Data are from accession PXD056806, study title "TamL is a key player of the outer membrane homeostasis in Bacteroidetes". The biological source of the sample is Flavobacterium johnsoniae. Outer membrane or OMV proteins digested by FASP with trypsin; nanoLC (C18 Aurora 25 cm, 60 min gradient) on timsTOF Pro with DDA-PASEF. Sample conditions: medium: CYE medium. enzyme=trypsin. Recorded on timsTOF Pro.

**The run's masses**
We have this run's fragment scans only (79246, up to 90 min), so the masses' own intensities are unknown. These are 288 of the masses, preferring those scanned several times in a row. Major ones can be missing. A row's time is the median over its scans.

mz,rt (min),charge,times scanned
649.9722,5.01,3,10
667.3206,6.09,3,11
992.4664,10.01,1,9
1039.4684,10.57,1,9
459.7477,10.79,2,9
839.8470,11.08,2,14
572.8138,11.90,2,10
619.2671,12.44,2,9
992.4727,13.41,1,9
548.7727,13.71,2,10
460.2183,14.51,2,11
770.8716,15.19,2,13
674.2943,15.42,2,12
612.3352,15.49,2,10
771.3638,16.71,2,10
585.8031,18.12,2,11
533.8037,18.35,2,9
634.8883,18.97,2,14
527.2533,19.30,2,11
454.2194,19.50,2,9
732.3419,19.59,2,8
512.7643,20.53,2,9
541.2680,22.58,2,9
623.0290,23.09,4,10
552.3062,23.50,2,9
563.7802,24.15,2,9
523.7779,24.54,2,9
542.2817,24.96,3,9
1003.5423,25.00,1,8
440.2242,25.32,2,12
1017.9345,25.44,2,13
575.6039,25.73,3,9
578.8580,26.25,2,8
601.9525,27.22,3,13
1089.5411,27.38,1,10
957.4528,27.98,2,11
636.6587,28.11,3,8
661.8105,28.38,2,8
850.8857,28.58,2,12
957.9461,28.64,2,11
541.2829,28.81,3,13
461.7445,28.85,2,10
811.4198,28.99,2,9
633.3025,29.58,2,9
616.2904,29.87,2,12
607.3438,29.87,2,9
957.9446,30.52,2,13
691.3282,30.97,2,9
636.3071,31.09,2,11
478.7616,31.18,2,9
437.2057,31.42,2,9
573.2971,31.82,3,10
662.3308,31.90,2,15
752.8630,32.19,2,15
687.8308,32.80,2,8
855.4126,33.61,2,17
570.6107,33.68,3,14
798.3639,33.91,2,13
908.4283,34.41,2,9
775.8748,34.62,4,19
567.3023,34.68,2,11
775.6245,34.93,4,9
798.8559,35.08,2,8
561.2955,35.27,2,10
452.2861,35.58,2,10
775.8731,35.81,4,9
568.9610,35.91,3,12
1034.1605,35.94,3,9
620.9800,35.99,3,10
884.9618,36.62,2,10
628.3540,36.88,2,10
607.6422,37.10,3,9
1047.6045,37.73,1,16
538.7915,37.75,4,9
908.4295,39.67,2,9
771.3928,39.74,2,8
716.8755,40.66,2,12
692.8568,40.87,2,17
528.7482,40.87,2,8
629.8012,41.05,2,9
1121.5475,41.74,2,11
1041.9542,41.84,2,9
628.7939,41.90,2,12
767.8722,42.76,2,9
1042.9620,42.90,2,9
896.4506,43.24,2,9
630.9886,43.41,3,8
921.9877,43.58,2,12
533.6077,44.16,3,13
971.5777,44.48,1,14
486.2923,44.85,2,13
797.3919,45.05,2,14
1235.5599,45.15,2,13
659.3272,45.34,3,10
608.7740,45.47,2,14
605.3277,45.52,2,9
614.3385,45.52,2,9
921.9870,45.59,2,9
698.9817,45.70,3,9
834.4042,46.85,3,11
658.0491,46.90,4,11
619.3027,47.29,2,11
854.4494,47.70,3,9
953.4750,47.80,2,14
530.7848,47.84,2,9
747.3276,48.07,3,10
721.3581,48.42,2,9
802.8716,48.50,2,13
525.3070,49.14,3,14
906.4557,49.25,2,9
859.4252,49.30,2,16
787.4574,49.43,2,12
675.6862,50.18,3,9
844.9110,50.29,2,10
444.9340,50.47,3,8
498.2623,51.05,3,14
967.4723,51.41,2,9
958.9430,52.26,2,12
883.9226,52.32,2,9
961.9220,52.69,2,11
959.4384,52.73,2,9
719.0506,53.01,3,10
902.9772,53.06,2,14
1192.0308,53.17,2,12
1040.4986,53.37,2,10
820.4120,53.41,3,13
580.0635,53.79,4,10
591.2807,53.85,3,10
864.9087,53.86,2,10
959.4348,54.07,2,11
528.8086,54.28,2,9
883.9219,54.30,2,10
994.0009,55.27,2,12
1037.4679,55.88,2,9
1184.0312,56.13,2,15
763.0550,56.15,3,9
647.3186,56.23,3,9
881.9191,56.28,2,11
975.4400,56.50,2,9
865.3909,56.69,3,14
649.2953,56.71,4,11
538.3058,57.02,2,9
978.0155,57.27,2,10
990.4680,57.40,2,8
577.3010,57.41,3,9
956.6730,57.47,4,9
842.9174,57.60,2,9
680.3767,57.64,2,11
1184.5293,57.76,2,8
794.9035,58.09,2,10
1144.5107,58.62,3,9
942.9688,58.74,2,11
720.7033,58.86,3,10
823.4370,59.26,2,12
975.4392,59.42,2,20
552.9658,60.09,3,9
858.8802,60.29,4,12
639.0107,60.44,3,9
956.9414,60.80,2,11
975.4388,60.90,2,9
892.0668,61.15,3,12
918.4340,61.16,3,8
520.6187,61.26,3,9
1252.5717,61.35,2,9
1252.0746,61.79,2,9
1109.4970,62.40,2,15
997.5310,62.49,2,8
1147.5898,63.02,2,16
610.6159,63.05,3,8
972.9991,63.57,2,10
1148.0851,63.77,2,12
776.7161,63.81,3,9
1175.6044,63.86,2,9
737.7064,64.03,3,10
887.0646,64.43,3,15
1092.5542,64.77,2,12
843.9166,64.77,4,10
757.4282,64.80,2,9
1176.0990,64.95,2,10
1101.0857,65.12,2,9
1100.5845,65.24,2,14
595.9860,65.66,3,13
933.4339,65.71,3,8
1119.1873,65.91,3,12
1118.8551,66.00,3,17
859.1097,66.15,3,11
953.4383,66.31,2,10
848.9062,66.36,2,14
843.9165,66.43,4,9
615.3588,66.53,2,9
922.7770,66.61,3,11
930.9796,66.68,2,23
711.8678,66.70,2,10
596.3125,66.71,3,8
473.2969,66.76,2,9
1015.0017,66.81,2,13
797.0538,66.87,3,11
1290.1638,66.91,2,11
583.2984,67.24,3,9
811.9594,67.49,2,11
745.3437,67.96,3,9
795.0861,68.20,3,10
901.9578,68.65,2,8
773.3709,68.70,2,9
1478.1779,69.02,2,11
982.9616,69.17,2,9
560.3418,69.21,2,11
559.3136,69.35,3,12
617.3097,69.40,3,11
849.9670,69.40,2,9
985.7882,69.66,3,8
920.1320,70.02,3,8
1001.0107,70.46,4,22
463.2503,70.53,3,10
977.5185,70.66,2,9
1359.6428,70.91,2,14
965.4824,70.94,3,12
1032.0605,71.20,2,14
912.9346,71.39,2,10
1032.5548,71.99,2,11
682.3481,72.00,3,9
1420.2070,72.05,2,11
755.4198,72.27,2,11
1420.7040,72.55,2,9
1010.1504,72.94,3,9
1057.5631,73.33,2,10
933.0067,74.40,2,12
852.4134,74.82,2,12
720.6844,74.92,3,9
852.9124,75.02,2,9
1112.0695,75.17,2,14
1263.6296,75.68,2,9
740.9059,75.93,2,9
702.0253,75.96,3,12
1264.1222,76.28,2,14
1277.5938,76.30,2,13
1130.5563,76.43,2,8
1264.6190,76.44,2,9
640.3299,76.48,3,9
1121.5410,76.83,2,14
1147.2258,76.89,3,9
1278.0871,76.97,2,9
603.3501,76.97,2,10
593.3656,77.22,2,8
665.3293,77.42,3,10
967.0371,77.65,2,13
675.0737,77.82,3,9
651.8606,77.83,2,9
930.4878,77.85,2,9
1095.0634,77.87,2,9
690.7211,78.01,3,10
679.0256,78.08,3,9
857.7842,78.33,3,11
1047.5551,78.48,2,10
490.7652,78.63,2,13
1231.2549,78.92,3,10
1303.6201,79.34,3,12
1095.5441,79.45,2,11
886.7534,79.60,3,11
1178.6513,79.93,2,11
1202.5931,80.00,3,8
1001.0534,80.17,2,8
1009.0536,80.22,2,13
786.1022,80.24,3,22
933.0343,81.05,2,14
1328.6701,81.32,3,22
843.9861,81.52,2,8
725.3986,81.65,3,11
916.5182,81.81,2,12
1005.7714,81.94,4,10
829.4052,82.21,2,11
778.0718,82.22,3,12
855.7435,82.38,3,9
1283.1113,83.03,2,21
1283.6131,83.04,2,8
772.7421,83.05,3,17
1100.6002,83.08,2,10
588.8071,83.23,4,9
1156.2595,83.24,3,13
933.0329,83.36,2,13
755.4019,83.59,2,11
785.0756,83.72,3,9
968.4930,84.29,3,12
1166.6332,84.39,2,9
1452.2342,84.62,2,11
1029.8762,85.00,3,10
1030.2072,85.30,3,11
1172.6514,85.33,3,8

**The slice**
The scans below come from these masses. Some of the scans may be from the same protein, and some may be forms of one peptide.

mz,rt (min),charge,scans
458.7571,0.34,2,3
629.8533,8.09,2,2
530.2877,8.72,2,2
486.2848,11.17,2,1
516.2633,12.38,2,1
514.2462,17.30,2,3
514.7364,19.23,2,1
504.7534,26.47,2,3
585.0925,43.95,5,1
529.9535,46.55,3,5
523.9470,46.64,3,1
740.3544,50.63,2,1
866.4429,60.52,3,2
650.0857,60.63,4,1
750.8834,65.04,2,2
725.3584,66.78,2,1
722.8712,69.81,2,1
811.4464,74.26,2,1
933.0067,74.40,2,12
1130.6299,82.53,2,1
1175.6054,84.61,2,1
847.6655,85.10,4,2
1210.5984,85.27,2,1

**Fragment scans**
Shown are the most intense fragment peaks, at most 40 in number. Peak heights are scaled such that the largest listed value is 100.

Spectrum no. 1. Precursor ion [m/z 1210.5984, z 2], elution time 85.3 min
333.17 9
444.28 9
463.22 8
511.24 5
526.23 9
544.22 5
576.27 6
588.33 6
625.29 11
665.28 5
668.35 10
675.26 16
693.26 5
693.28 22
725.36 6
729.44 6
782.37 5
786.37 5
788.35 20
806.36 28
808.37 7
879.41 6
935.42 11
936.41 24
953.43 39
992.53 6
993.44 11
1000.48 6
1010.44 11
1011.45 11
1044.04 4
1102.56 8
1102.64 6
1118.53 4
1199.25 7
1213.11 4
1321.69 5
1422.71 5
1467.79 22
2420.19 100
Proposed sequence: TTMETELFGPVITIYVYEDAK
Assignment confidence: fairly confident
Protein: L-glutamate gamma-semialdehyde dehydrogenase (SAMN05444388_101152, A0A1M5FX64)
Peak identities: 2420.19 [parent]; 953.43 [b8]; 806.36 [b7]; 693.28 [b6]; 1467.79 [y13]; 788.35 [b7-H2O]; 675.26 [b6-H2O]; 1011.45 [b9 isotope]; 625.29 [y5]; 935.42 [b8-H2O]; 1010.44 [b9]; 333.17 [y3]; 1000.48 [y8]; 665.28 [a6]; 1044.04 [y18^2+]

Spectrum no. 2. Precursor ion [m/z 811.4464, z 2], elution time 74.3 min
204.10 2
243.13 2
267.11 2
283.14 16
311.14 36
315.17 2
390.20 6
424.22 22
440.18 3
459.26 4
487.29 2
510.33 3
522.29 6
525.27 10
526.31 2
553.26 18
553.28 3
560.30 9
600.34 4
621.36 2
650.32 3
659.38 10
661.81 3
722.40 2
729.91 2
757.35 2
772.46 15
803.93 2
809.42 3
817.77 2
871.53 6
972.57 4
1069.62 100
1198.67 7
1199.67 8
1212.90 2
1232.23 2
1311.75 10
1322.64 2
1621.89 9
Proposed sequence: YFIEPTVIVTTNPK
Assignment confidence: confident
Protein: L-glutamate gamma-semialdehyde dehydrogenase (SAMN05444388_101152, A0A1M5FX64)
Peak identities: 1069.62 [y10]; 311.14 [b2]; 424.22 [b3]; 553.26 [b4]; 283.14 [a2]; 772.46 [y7]; 1311.75 [y12]; 525.27 [a4]; 659.38 [y6]; 560.30 [y5]; 1621.89 [parent]; 1199.67 [y11 isotope]; 1198.67 [y11]; 390.20 [int(FIE)]; 871.53 [y8]; 972.57 [y9]; 459.26 [y4]; 510.33 [int(PTVIV)]; 650.32 [b5]; 243.13 [int(IE)]; 729.91 [y13^2+]; 526.31 [y10-H2O^2+]

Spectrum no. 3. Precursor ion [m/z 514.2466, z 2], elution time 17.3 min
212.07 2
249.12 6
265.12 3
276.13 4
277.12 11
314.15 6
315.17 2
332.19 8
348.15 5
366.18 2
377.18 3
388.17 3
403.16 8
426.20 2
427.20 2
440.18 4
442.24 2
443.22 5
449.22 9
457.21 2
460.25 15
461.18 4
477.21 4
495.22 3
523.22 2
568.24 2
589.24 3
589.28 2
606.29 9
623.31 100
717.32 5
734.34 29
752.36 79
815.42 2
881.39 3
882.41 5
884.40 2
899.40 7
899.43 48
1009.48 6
Proposed sequence: GAFEYQGQK
Assignment confidence: confident
Protein: L-glutamate gamma-semialdehyde dehydrogenase (SAMN05444388_101152, A0A1M5FX64)
Peak identities: 623.31 [y5]; 752.36 [y6]; 899.43 [y7]; 734.34 [y6-H2O]; 460.25 [y4]; 277.12 [int(FE)]; 606.29 [y5-NH3]; 332.19 [y3]; 314.15 [int(QGQ)]; 249.12 [int(FE-CO)]; 443.22 [y4-NH3]; 882.41 [y7-NH3]; 276.13 [b3]; 477.21 [int(YQGQ)]; 440.18 [int(FEY)]; 315.17 [y3-NH3]; 568.24 [b5]; 442.24 [y4-H2O]

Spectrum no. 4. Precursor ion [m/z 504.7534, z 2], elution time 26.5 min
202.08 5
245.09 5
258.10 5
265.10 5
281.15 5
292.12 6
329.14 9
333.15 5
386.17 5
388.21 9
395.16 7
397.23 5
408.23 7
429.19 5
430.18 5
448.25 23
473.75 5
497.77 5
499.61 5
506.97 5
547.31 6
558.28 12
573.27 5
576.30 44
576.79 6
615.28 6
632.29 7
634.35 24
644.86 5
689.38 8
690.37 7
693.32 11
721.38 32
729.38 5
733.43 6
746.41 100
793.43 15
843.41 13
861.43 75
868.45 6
Proposed sequence: FDGLQEATK
Assignment confidence: confident
Protein: SprD (sprD, A1E5U4)
Peak identities: 746.41 [y7]; 861.43 [y8]; 576.30 [y5]; 843.41 [y8-H2O]; 558.28 [y5-H2O]; 689.38 [y6]; 729.38 [y7-NH3]; 245.09 [b2-H2O]

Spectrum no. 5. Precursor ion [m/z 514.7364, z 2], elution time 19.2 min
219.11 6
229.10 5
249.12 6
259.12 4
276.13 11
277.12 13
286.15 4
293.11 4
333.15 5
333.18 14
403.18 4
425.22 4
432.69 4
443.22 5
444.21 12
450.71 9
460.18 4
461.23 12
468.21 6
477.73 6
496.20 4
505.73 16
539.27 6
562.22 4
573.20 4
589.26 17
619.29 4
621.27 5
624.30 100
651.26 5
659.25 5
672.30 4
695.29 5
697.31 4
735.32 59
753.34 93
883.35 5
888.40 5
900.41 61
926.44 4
Against scan 3, this peptide measures about 0.98 Da heavier. Recurring here: that scan's b3. Moved by the same mass: scan 3's y3 to 333.18, y4 to 461.23, y5 to 624.30, y6 to 753.34, y7 to 900.41.
Proposed sequence: GAFEYQGQ[Deamidated]K
Assignment confidence: fairly confident
Protein: L-glutamate gamma-semialdehyde dehydrogenase (SAMN05444388_101152, A0A1M5FX64)
Peak identities: 624.30 [y5]; 753.34 [y6]; 900.41 [y7]; 735.32 [b7-H2O]; 505.73 [parent-H2O^2+]; 333.18 [y3]; 277.12 [int(FE)]; 444.21 [y4-NH3]; 461.23 [y4]; 276.13 [b3]; 450.71 [y7^2+]; 219.11 [int(AF)]; 443.22 [y4-H2O]; 259.12 [y2-NH3]

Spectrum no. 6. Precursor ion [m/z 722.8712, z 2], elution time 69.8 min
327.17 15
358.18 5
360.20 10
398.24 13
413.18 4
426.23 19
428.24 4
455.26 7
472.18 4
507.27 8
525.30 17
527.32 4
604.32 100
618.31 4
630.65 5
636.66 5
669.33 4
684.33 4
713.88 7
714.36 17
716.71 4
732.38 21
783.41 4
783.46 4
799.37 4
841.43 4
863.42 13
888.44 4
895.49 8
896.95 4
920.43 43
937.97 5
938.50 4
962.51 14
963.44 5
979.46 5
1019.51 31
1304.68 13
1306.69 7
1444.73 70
Proposed sequence: PTGAVVGMQPFGGAR
Assignment confidence: confident
Protein: L-glutamate gamma-semialdehyde dehydrogenase (SAMN05444388_101152, A0A1M5FX64)
Peak identities: 604.32 [y6]; 1444.73 [parent]; 920.43 [y9]; 1019.51 [y10]; 732.38 [y7]; 426.23 [b5]; 525.30 [b6]; 714.36 [parent-NH3^2+]; 327.17 [b4]; 863.42 [y8]; 360.20 [y4]; 507.27 [y5]; 713.88 [parent-H2O^2+]; 358.18 [y7-NH3^2+]; 841.43 [b9]

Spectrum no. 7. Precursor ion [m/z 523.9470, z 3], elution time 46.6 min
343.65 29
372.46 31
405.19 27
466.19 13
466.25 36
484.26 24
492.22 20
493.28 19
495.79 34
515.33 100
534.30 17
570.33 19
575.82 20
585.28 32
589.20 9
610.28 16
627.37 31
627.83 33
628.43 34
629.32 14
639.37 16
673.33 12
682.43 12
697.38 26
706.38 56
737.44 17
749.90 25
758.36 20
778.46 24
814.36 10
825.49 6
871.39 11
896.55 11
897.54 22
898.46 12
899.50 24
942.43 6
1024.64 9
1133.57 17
Proposed sequence: ASGTNDKAGS[Dehydrated]ALNLLR
Assignment confidence: leaning
Other candidates: ASGTND[Dehydrated]KAGSALNLLR [doubtful]
Localization is not certain.
Protein: L-glutamate gamma-semialdehyde dehydrogenase (SAMN05444388_101152, A0A1M5FX64)
Peak identities (first sequence): 515.33 [y4]; 706.38 [y14^2+]; 628.43 [y5]; 585.28 [b13^2+]; 697.38 [y14-H2O^2+]; 749.90 [y15^2+]; 570.33 [y11^2+]; 682.43 [y6-NH3]; 871.39 [b10]; 1024.64 [y10]; 825.49 [y8]; 942.43 [b11]

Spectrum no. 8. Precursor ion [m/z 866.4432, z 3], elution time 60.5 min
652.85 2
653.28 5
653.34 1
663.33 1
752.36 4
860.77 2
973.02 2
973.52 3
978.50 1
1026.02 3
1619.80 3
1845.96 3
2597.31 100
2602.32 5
Proposed sequence: LASYIDQAKKDADAEIIVGGNYDK
Assignment confidence: tentative
Protein: L-glutamate gamma-semialdehyde dehydrogenase (SAMN05444388_101152, A0A1M5FX64), if the peptide is right
Peak identities: 2597.31 [parent]; 653.28 [y6]; 752.36 [y7]; 1845.96 [b17]; 1619.80 [b15]; 973.52 [b18^2+ isotope]; 860.77 [parent-NH3^3+]; 973.02 [b18^2+]; 652.85 [b12^2+]; 663.33 [b6]

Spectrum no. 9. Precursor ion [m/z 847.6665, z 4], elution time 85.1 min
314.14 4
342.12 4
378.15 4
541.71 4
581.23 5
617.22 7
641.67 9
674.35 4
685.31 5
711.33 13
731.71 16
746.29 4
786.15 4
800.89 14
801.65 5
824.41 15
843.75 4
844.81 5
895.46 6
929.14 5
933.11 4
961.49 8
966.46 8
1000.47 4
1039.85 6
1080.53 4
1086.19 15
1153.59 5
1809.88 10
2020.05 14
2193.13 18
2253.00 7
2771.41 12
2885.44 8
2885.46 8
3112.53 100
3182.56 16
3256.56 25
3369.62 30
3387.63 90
Proposed sequence: MGSPEDFGNFITAVIHEGSFDKLASYIDQAK
Assignment confidence: fairly confident
Protein: L-glutamate gamma-semialdehyde dehydrogenase (SAMN05444388_101152, A0A1M5FX64)
Peak identities: 3112.53 [y28]; 3387.63 [parent]; 3256.56 [y30]; 2193.13 [y20]; 731.71 [y20^3+]; 3182.56 [y29-NH3]; 824.41 [y7]; 1086.19 [y30^3+]; 2771.41 [y25]; 961.49 [y17^2+]; 617.22 [b6]; 895.46 [y8]; 1153.59 [y21^2+]; 746.29 [b7-H2O]; 674.35 [y18^3+]; 314.14 [int(SPE)]

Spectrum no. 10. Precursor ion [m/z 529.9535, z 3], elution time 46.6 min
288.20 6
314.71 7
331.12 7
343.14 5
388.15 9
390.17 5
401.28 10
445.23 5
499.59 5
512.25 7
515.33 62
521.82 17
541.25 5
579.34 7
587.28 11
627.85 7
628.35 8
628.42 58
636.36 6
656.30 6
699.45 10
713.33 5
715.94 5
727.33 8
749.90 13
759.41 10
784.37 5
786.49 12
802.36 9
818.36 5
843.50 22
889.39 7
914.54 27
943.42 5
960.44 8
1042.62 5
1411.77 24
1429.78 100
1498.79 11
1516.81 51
Proposed sequence: ASGTNDKAGSALNLLR
Assignment confidence: confident
Protein: L-glutamate gamma-semialdehyde dehydrogenase (SAMN05444388_101152, A0A1M5FX64)
Peak identities: 1429.78 [y14]; 515.33 [y4]; 628.42 [y5]; 1516.81 [y15]; 914.54 [y9]; 1411.77 [y14-H2O]; 843.50 [y8]; 521.82 [y10^2+]; 749.90 [y15-H2O^2+]; 786.49 [y7]; 1498.79 [y15-H2O]; 401.28 [y3]; 699.45 [y6]; 802.36 [b9]; 960.44 [b11]; 727.33 [b8-H2O]; 627.85 [y12-NH3^2+]; 579.34 [y11^2+]; 314.71 [y5^2+]; 331.12 [int(TND)]; 889.39 [b10]; 636.36 [y12^2+]; 656.30 [b7-H2O]; 784.37 [b9-H2O]; 943.42 [b11-NH3]; 1042.62 [y10]

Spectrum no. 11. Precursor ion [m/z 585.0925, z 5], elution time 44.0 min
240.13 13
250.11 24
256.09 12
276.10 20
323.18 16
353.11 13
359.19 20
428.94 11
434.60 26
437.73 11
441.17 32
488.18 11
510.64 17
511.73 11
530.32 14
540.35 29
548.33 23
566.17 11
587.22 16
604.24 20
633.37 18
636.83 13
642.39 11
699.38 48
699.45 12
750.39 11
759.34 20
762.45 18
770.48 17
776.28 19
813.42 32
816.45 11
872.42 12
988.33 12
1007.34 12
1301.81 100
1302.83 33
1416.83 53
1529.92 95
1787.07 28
Proposed sequence: NYYYGDDDEGSIIDPSRPKPVPAKPK
Assignment confidence: fairly confident
Protein: SprD (sprD, A1E5U4)
Peak identities: 1301.81 [y12]; 1529.92 [y14]; 1416.83 [y13]; 441.17 [b3]; 540.35 [y5]; 1787.07 [y17]; 434.60 [y12^3+]; 548.33 [y15^3+]; 604.24 [b4]; 776.28 [b6]; 510.64 [y14^3+]; 587.22 [b4-NH3]; 988.33 [b8-H2O]; 642.39 [y12-H2O^2+]

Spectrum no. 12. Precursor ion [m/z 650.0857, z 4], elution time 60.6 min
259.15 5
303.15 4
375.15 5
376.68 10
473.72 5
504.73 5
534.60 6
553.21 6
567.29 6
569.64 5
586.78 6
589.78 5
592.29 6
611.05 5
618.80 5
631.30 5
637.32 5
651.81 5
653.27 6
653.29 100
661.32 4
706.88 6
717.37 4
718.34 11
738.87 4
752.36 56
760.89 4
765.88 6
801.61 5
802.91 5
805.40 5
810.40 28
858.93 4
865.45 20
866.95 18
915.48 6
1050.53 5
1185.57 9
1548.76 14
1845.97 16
Proposed sequence: LASYIDQAKKDADAEIIVGGNYDK
Assignment confidence: tentative
Protein: L-glutamate gamma-semialdehyde dehydrogenase (SAMN05444388_101152, A0A1M5FX64), if the peptide is right
Peak identities: 653.29 [y6]; 752.36 [y7]; 810.40 [b15^2+]; 865.45 [y8]; 866.95 [b16^2+]; 1845.97 [b17]; 376.68 [y7^2+]

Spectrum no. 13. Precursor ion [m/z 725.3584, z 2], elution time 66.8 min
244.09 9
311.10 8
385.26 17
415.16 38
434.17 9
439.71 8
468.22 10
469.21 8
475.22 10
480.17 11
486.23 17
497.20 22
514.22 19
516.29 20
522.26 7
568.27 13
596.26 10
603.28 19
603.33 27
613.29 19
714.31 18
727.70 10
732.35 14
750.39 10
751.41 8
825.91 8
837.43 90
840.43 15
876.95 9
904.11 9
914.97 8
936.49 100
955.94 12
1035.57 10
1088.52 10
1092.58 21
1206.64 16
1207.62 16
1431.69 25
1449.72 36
Proposed sequence: NENGVVSFSMPIR
Assignment confidence: confident
Protein: SprD (sprD, A1E5U4)
Peak identities: 936.49 [y8]; 837.43 [y7]; 415.16 [b4]; 1449.72 [parent]; 603.33 [y5]; 497.20 [b5-NH3]; 1092.58 [y10]; 516.29 [y4]; 613.29 [b6]; 514.22 [b5]; 385.26 [y3]; 486.23 [a5]; 1206.64 [y11]; 750.39 [y6]; 596.26 [b6-NH3]; 1035.57 [y9]; 244.09 [b2]

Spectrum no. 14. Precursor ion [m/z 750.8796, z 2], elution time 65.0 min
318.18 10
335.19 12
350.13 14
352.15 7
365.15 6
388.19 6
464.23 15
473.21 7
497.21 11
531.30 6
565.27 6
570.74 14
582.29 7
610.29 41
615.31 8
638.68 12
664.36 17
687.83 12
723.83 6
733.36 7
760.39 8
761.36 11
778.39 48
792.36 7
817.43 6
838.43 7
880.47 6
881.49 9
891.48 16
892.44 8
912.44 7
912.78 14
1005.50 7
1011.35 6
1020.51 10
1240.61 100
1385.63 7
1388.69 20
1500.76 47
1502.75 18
Proposed sequence: LFGYEINSIETSK
Assignment confidence: confident
Protein: Transcriptional regulator GlxA family, contains an amidase domain and an AraC-type DNA-binding HTH domain (SAMN05444388_101207, A0A1M5G1D5)
Peak identities: 1240.61 [y11]; 778.39 [y7]; 1500.76 [parent]; 610.29 [b5]; 664.36 [y6]; 891.48 [y8]; 464.23 [y4]; 350.13 [int(GYE)]; 335.19 [y3]; 761.36 [y7-NH3]; 318.18 [b3]; 1020.51 [y9]; 760.39 [y7-H2O]

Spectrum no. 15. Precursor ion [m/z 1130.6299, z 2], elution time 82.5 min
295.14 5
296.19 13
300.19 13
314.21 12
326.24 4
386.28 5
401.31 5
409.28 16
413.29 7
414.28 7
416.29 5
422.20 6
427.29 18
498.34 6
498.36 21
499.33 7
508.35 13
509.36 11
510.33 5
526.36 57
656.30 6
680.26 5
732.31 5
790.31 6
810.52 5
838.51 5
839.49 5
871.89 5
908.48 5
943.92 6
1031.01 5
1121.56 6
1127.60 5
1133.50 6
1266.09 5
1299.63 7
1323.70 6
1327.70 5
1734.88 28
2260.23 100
Proposed sequence: IISLVPSQTELLYDLGLEEK
Assignment confidence: tentative
Protein: ABC-type Fe3+-hydroxamate transport system, substrate-binding protein (SAMN05444388_10563, A0A1M5NMP6), if the peptide is right
Peak identities: 2260.23 [parent]; 526.36 [b5]; 1734.88 [y15]; 498.36 [a5]; 427.29 [b4]; 409.28 [b4-H2O]; 296.19 [b3-H2O]; 508.35 [b5-H2O]; 314.21 [b3]; 908.48 [y16-H2O^2+]; 838.51 [b8]

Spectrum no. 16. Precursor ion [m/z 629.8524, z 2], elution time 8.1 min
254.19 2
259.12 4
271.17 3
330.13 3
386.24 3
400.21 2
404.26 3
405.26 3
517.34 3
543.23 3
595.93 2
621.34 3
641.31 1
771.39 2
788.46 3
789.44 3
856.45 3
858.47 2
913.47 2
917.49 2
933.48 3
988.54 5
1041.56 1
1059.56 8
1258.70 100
Proposed sequence: AKAAEEAALKEK
Assignment confidence: confident
Protein: SprD (sprD, A1E5U4)
Peak identities: 1258.70 [parent]; 1059.56 [y10]; 988.54 [y9]; 517.34 [y4]; 386.24 [y3-H2O]; 404.26 [y3]; 621.34 [parent-NH3^2+]; 788.46 [y7]; 271.17 [b3]; 917.49 [y8]; 1041.56 [y10-H2O]

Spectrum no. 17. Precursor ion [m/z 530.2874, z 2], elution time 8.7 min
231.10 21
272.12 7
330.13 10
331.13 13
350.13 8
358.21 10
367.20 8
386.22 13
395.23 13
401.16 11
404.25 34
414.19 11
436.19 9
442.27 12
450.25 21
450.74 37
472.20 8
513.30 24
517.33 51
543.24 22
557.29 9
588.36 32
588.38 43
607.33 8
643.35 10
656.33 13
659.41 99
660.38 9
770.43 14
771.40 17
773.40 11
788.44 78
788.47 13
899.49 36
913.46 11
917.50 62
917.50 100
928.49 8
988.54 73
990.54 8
Relative to scan 16, the neutral mass is about 199.13 Da lighter. The peaks in common include scan 16's y3, y4, y7, y8 and y9.
Proposed sequence: AAEEAALKEK
Assignment confidence: confident
Protein: SprD (sprD, A1E5U4)
Peak identities: 659.41 [y6]; 788.44 [y7]; 988.54 [y9]; 917.50 [y8]; 517.33 [y4]; 588.38 [y5]; 450.74 [y8-NH3^2+]; 899.49 [y8-H2O]; 404.25 [y3]; 543.24 [b6]; 450.25 [y8-H2O^2+]; 770.43 [y7-H2O]; 386.22 [y7-NH3^2+]; 656.33 [b7]; 442.27 [int(ALKE)]; 913.46 [b9]; 401.16 [b4]; 330.13 [int(AEE)]; 472.20 [b5]; 272.12 [b3]

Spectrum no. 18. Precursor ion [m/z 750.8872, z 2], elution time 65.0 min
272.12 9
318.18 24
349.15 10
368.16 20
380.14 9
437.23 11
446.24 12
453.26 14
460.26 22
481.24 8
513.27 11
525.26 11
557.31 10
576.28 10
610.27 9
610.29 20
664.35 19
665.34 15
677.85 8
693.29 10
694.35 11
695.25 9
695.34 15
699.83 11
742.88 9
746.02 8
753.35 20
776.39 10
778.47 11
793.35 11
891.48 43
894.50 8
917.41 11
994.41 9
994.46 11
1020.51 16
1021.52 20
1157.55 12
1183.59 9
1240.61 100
Same precursor as scan 14 and at about the same time. Recurring here: that scan's b3, b5, y6, y8, y9 and y11.
Proposed sequence: LFGYEINSIETSK
Assignment confidence: confident
Protein: Transcriptional regulator GlxA family, contains an amidase domain and an AraC-type DNA-binding HTH domain (SAMN05444388_101207, A0A1M5G1D5)
Peak identities: 1240.61 [y11]; 891.48 [y8]; 318.18 [b3]; 368.16 [int(FGY)]; 1021.52 [y9 isotope]; 610.29 [b5]; 664.35 [y6]; 1020.51 [y9]; 446.24 [y8^2+]; 694.35 [y12^2+]; 437.23 [y8-H2O^2+]; 1183.59 [y10]; 481.24 [b4]

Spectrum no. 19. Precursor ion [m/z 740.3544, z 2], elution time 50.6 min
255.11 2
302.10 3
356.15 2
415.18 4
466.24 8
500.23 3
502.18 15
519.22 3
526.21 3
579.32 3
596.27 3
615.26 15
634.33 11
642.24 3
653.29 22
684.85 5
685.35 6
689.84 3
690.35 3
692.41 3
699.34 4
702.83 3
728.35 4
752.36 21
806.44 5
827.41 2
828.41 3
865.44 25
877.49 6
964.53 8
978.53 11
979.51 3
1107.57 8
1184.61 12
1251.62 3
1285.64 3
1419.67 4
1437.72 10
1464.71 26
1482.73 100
Proposed sequence: DADAEIIVGGNYDK
Assignment confidence: confident
Protein: L-glutamate gamma-semialdehyde dehydrogenase (SAMN05444388_101152, A0A1M5FX64)
Peak identities: 865.44 [y8]; 653.29 [y6]; 752.36 [y7]; 615.26 [b6]; 502.18 [b5]; 1107.57 [y10]; 728.35 [b7]; 302.10 [b3]; 596.27 [y5]; 827.41 [b8]

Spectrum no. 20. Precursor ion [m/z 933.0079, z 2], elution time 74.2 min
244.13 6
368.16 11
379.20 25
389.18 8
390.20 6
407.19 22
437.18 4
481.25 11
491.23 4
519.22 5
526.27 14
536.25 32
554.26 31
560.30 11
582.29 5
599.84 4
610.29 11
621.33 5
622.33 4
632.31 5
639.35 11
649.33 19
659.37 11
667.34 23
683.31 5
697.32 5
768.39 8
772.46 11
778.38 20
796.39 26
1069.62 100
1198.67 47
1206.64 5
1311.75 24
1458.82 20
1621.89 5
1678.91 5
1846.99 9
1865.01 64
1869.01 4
Relative to scan 2, the neutral mass is about 243.12 Da heavier. The peaks in common include scan 2's y5, y6, y7, y10, y11 and y12. Moved by the same mass: that scan's b2 to 554.26 (b5 here), b3 to 667.34 (b6 here), b4 to 796.39 (b7 here).
Proposed sequence: SVGYFIEPTVIVTTNPK
Assignment confidence: confident
Protein: L-glutamate gamma-semialdehyde dehydrogenase (SAMN05444388_101152, A0A1M5FX64)
Peak identities: 1069.62 [y10]; 1865.01 [parent]; 1198.67 [y11]; 536.25 [b5-H2O]; 554.26 [b5]; 796.39 [b7]; 379.20 [a4]; 1311.75 [y12]; 667.34 [b6]; 407.19 [b4]; 778.38 [b7-H2O]; 1458.82 [y13]; 649.33 [b6-H2O]; 526.27 [a5]; 368.16 [int(GYF)]; 659.37 [y6]; 560.30 [y5]; 639.35 [a6]; 772.46 [y7]; 481.25 [int(GYFI)]; 389.18 [b4-H2O]; 768.39 [a7]; 244.13 [b3]; 390.20 [int(FIE)]; 1621.89 [y14]; 1206.64 [b11]; 1678.91 [y15]; 599.84 [y11^2+]

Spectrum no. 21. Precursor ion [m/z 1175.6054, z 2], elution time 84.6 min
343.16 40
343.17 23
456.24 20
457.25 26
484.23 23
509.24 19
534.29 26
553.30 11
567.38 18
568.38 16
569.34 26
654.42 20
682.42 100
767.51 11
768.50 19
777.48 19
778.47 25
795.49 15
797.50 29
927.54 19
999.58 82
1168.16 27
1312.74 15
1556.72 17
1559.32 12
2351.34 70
Proposed sequence: NLDLILIPAFTTDNMSEMIAK
Assignment confidence: fairly confident
Protein: Transcriptional regulator GlxA family, contains an amidase domain and an AraC-type DNA-binding HTH domain (SAMN05444388_101207, A0A1M5G1D5)
Peak identities: 682.42 [b6]; 343.16 [b3]; 569.34 [b5]; 778.47 [b7-NH3]; 456.24 [b4]; 654.42 [a6]; 777.48 [b7-H2O]; 1312.74 [b12]; 795.49 [b7]

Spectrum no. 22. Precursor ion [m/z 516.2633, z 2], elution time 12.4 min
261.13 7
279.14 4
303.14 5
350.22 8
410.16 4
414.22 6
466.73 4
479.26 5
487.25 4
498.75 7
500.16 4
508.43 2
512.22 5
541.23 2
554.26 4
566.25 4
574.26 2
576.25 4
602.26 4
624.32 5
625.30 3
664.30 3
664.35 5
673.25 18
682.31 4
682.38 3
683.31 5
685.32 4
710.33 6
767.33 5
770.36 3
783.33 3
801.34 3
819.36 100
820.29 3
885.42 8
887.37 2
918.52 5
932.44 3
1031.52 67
Proposed sequence: VIHEGSFDK
Assignment confidence: confident
Protein: L-glutamate gamma-semialdehyde dehydrogenase (SAMN05444388_101152, A0A1M5FX64)
Peak identities: 819.36 [y7]; 1031.52 [parent]; 885.42 [b8]; 350.22 [b3]; 479.26 [b4]; 466.73 [y8^2+]; 682.31 [y6]; 932.44 [y8]; 801.34 [y7-H2O]; 664.30 [y6-H2O]

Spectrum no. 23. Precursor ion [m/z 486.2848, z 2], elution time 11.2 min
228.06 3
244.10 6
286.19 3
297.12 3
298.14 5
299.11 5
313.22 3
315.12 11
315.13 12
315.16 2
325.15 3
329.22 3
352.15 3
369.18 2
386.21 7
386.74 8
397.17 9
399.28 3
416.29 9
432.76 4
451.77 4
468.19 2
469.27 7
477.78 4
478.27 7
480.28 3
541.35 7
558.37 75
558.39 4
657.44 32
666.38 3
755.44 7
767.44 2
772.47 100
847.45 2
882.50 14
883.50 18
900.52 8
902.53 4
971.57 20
Proposed sequence: AQDVAALKR
Assignment confidence: confident
Protein: SprD (sprD, A1E5U4)
Peak identities: 772.47 [y7]; 558.37 [y5]; 657.44 [y6]; 883.50 [y8-NH3]; 882.50 [y8-H2O]; 315.13 [b3]; 416.29 [y3]; 397.17 [b4-NH3]; 386.74 [y7^2+]; 900.52 [y8]; 755.44 [y7-NH3]; 541.35 [y5-NH3]; 286.19 [y2-NH3]; 297.12 [b3-H2O]; 313.22 [int(ALK)]; 329.22 [y6^2+]

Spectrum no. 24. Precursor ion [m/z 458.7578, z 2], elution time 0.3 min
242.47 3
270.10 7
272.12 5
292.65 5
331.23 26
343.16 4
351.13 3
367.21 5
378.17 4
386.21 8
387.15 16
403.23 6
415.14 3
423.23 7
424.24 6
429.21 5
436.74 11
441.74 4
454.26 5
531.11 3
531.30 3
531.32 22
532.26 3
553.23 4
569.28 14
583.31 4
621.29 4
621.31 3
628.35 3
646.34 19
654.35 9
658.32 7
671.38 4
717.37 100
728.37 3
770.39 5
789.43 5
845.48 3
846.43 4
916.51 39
Proposed sequence: AKADAEALK
Assignment confidence: confident
Protein: SprD (sprD, A1E5U4)
Peak identities: 717.37 [y7]; 916.51 [parent]; 331.23 [y3]; 531.32 [y5]; 646.34 [y6]; 387.15 [int(ADAE)]; 386.21 [b4]; 423.23 [y8^2+]; 770.39 [b8]; 845.48 [y8]

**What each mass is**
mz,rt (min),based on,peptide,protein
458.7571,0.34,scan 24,AKADAEALK,sprD
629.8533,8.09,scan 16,AKAAEEAALKEK,sprD
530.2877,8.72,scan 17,AAEEAALKEK,sprD
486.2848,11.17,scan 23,AQDVAALKR,sprD
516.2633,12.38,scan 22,VIHEGSFDK,L-glutamate gamma-semialdehyde dehydrogenase (A0A1M5FX64)
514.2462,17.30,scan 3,GAFEYQGQK,L-glutamate gamma-semialdehyde dehydrogenase (A0A1M5FX64)
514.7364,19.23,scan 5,GAFEYQGQ[Deamidated]K,L-glutamate gamma-semialdehyde dehydrogenase (A0A1M5FX64)
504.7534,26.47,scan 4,FDGLQEATK,sprD
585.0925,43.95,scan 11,NYYYGDDDEGSIIDPSRPKPVPAKPK,sprD
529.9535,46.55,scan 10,ASGTNDKAGSALNLLR,L-glutamate gamma-semialdehyde dehydrogenase (A0A1M5FX64)
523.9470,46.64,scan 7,ASGTNDKAGS[Dehydrated]ALNLLR (site uncertain),L-glutamate gamma-semialdehyde dehydrogenase (A0A1M5FX64)
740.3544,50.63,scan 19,DADAEIIVGGNYDK,L-glutamate gamma-semialdehyde dehydrogenase (A0A1M5FX64)
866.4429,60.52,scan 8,LASYIDQAKKDADAEIIVGGNYDK (uncertain),"L-glutamate gamma-semialdehyde dehydrogenase (A0A1M5FX64), if the peptide is right"
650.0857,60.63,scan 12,LASYIDQAKKDADAEIIVGGNYDK (uncertain),"L-glutamate gamma-semialdehyde dehydrogenase (A0A1M5FX64), if the peptide is right"
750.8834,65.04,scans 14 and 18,LFGYEINSIETSK,"Transcriptional regulator GlxA family, contains an amidase domain and an AraC-type DNA-binding HTH domain (A0A1M5G1D5)"
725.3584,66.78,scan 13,NENGVVSFSMPIR,sprD
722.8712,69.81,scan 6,PTGAVVGMQPFGGAR,L-glutamate gamma-semialdehyde dehydrogenase (A0A1M5FX64)
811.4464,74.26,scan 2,YFIEPTVIVTTNPK,L-glutamate gamma-semialdehyde dehydrogenase (A0A1M5FX64)
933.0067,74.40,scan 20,SVGYFIEPTVIVTTNPK,L-glutamate gamma-semialdehyde dehydrogenase (A0A1M5FX64)
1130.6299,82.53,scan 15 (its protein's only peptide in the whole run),IISLVPSQTELLYDLGLEEK (uncertain),"ABC-type Fe3+-hydroxamate transport system, substrate-binding protein (A0A1M5NMP6), if the peptide is right (rests on one peptide)"
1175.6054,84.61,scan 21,NLDLILIPAFTTDNMSEMIAK,"Transcriptional regulator GlxA family, contains an amidase domain and an AraC-type DNA-binding HTH domain (A0A1M5G1D5)"
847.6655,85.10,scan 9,MGSPEDFGNFITAVIHEGSFDKLASYIDQAK,L-glutamate gamma-semialdehyde dehydrogenase (A0A1M5FX64)
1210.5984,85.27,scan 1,TTMETELFGPVITIYVYEDAK,L-glutamate gamma-semialdehyde dehydrogenase (A0A1M5FX64)

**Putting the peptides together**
- Scans 1, 2, 3, 5, 6, 7, 9, 10, 19, 20 and 22: 9 peptides of L-glutamate gamma-semialdehyde dehydrogenase (SAMN05444388_101152, A0A1M5FX64). These scans cover residues 318-326, 356-386, 388-418, 420-440 and 488-518 of its 541 residues. Scans 8 and 12 may belong here too.
- Scans 4, 11, 13, 16, 17, 23 and 24: 7 peptides of SprD (sprD, A1E5U4). These scans cover residues 24-36, 305-330, 388-396, 706-717, 1466-1474 and 1559-1567 of its 1588 residues.
- Scans 14, 18 and 21: 2 peptides of Transcriptional regulator GlxA family, contains an amidase domain and an AraC-type DNA-binding HTH domain (SAMN05444388_101207, A0A1M5G1D5). These scans cover residues 55-88 of its 320 residues.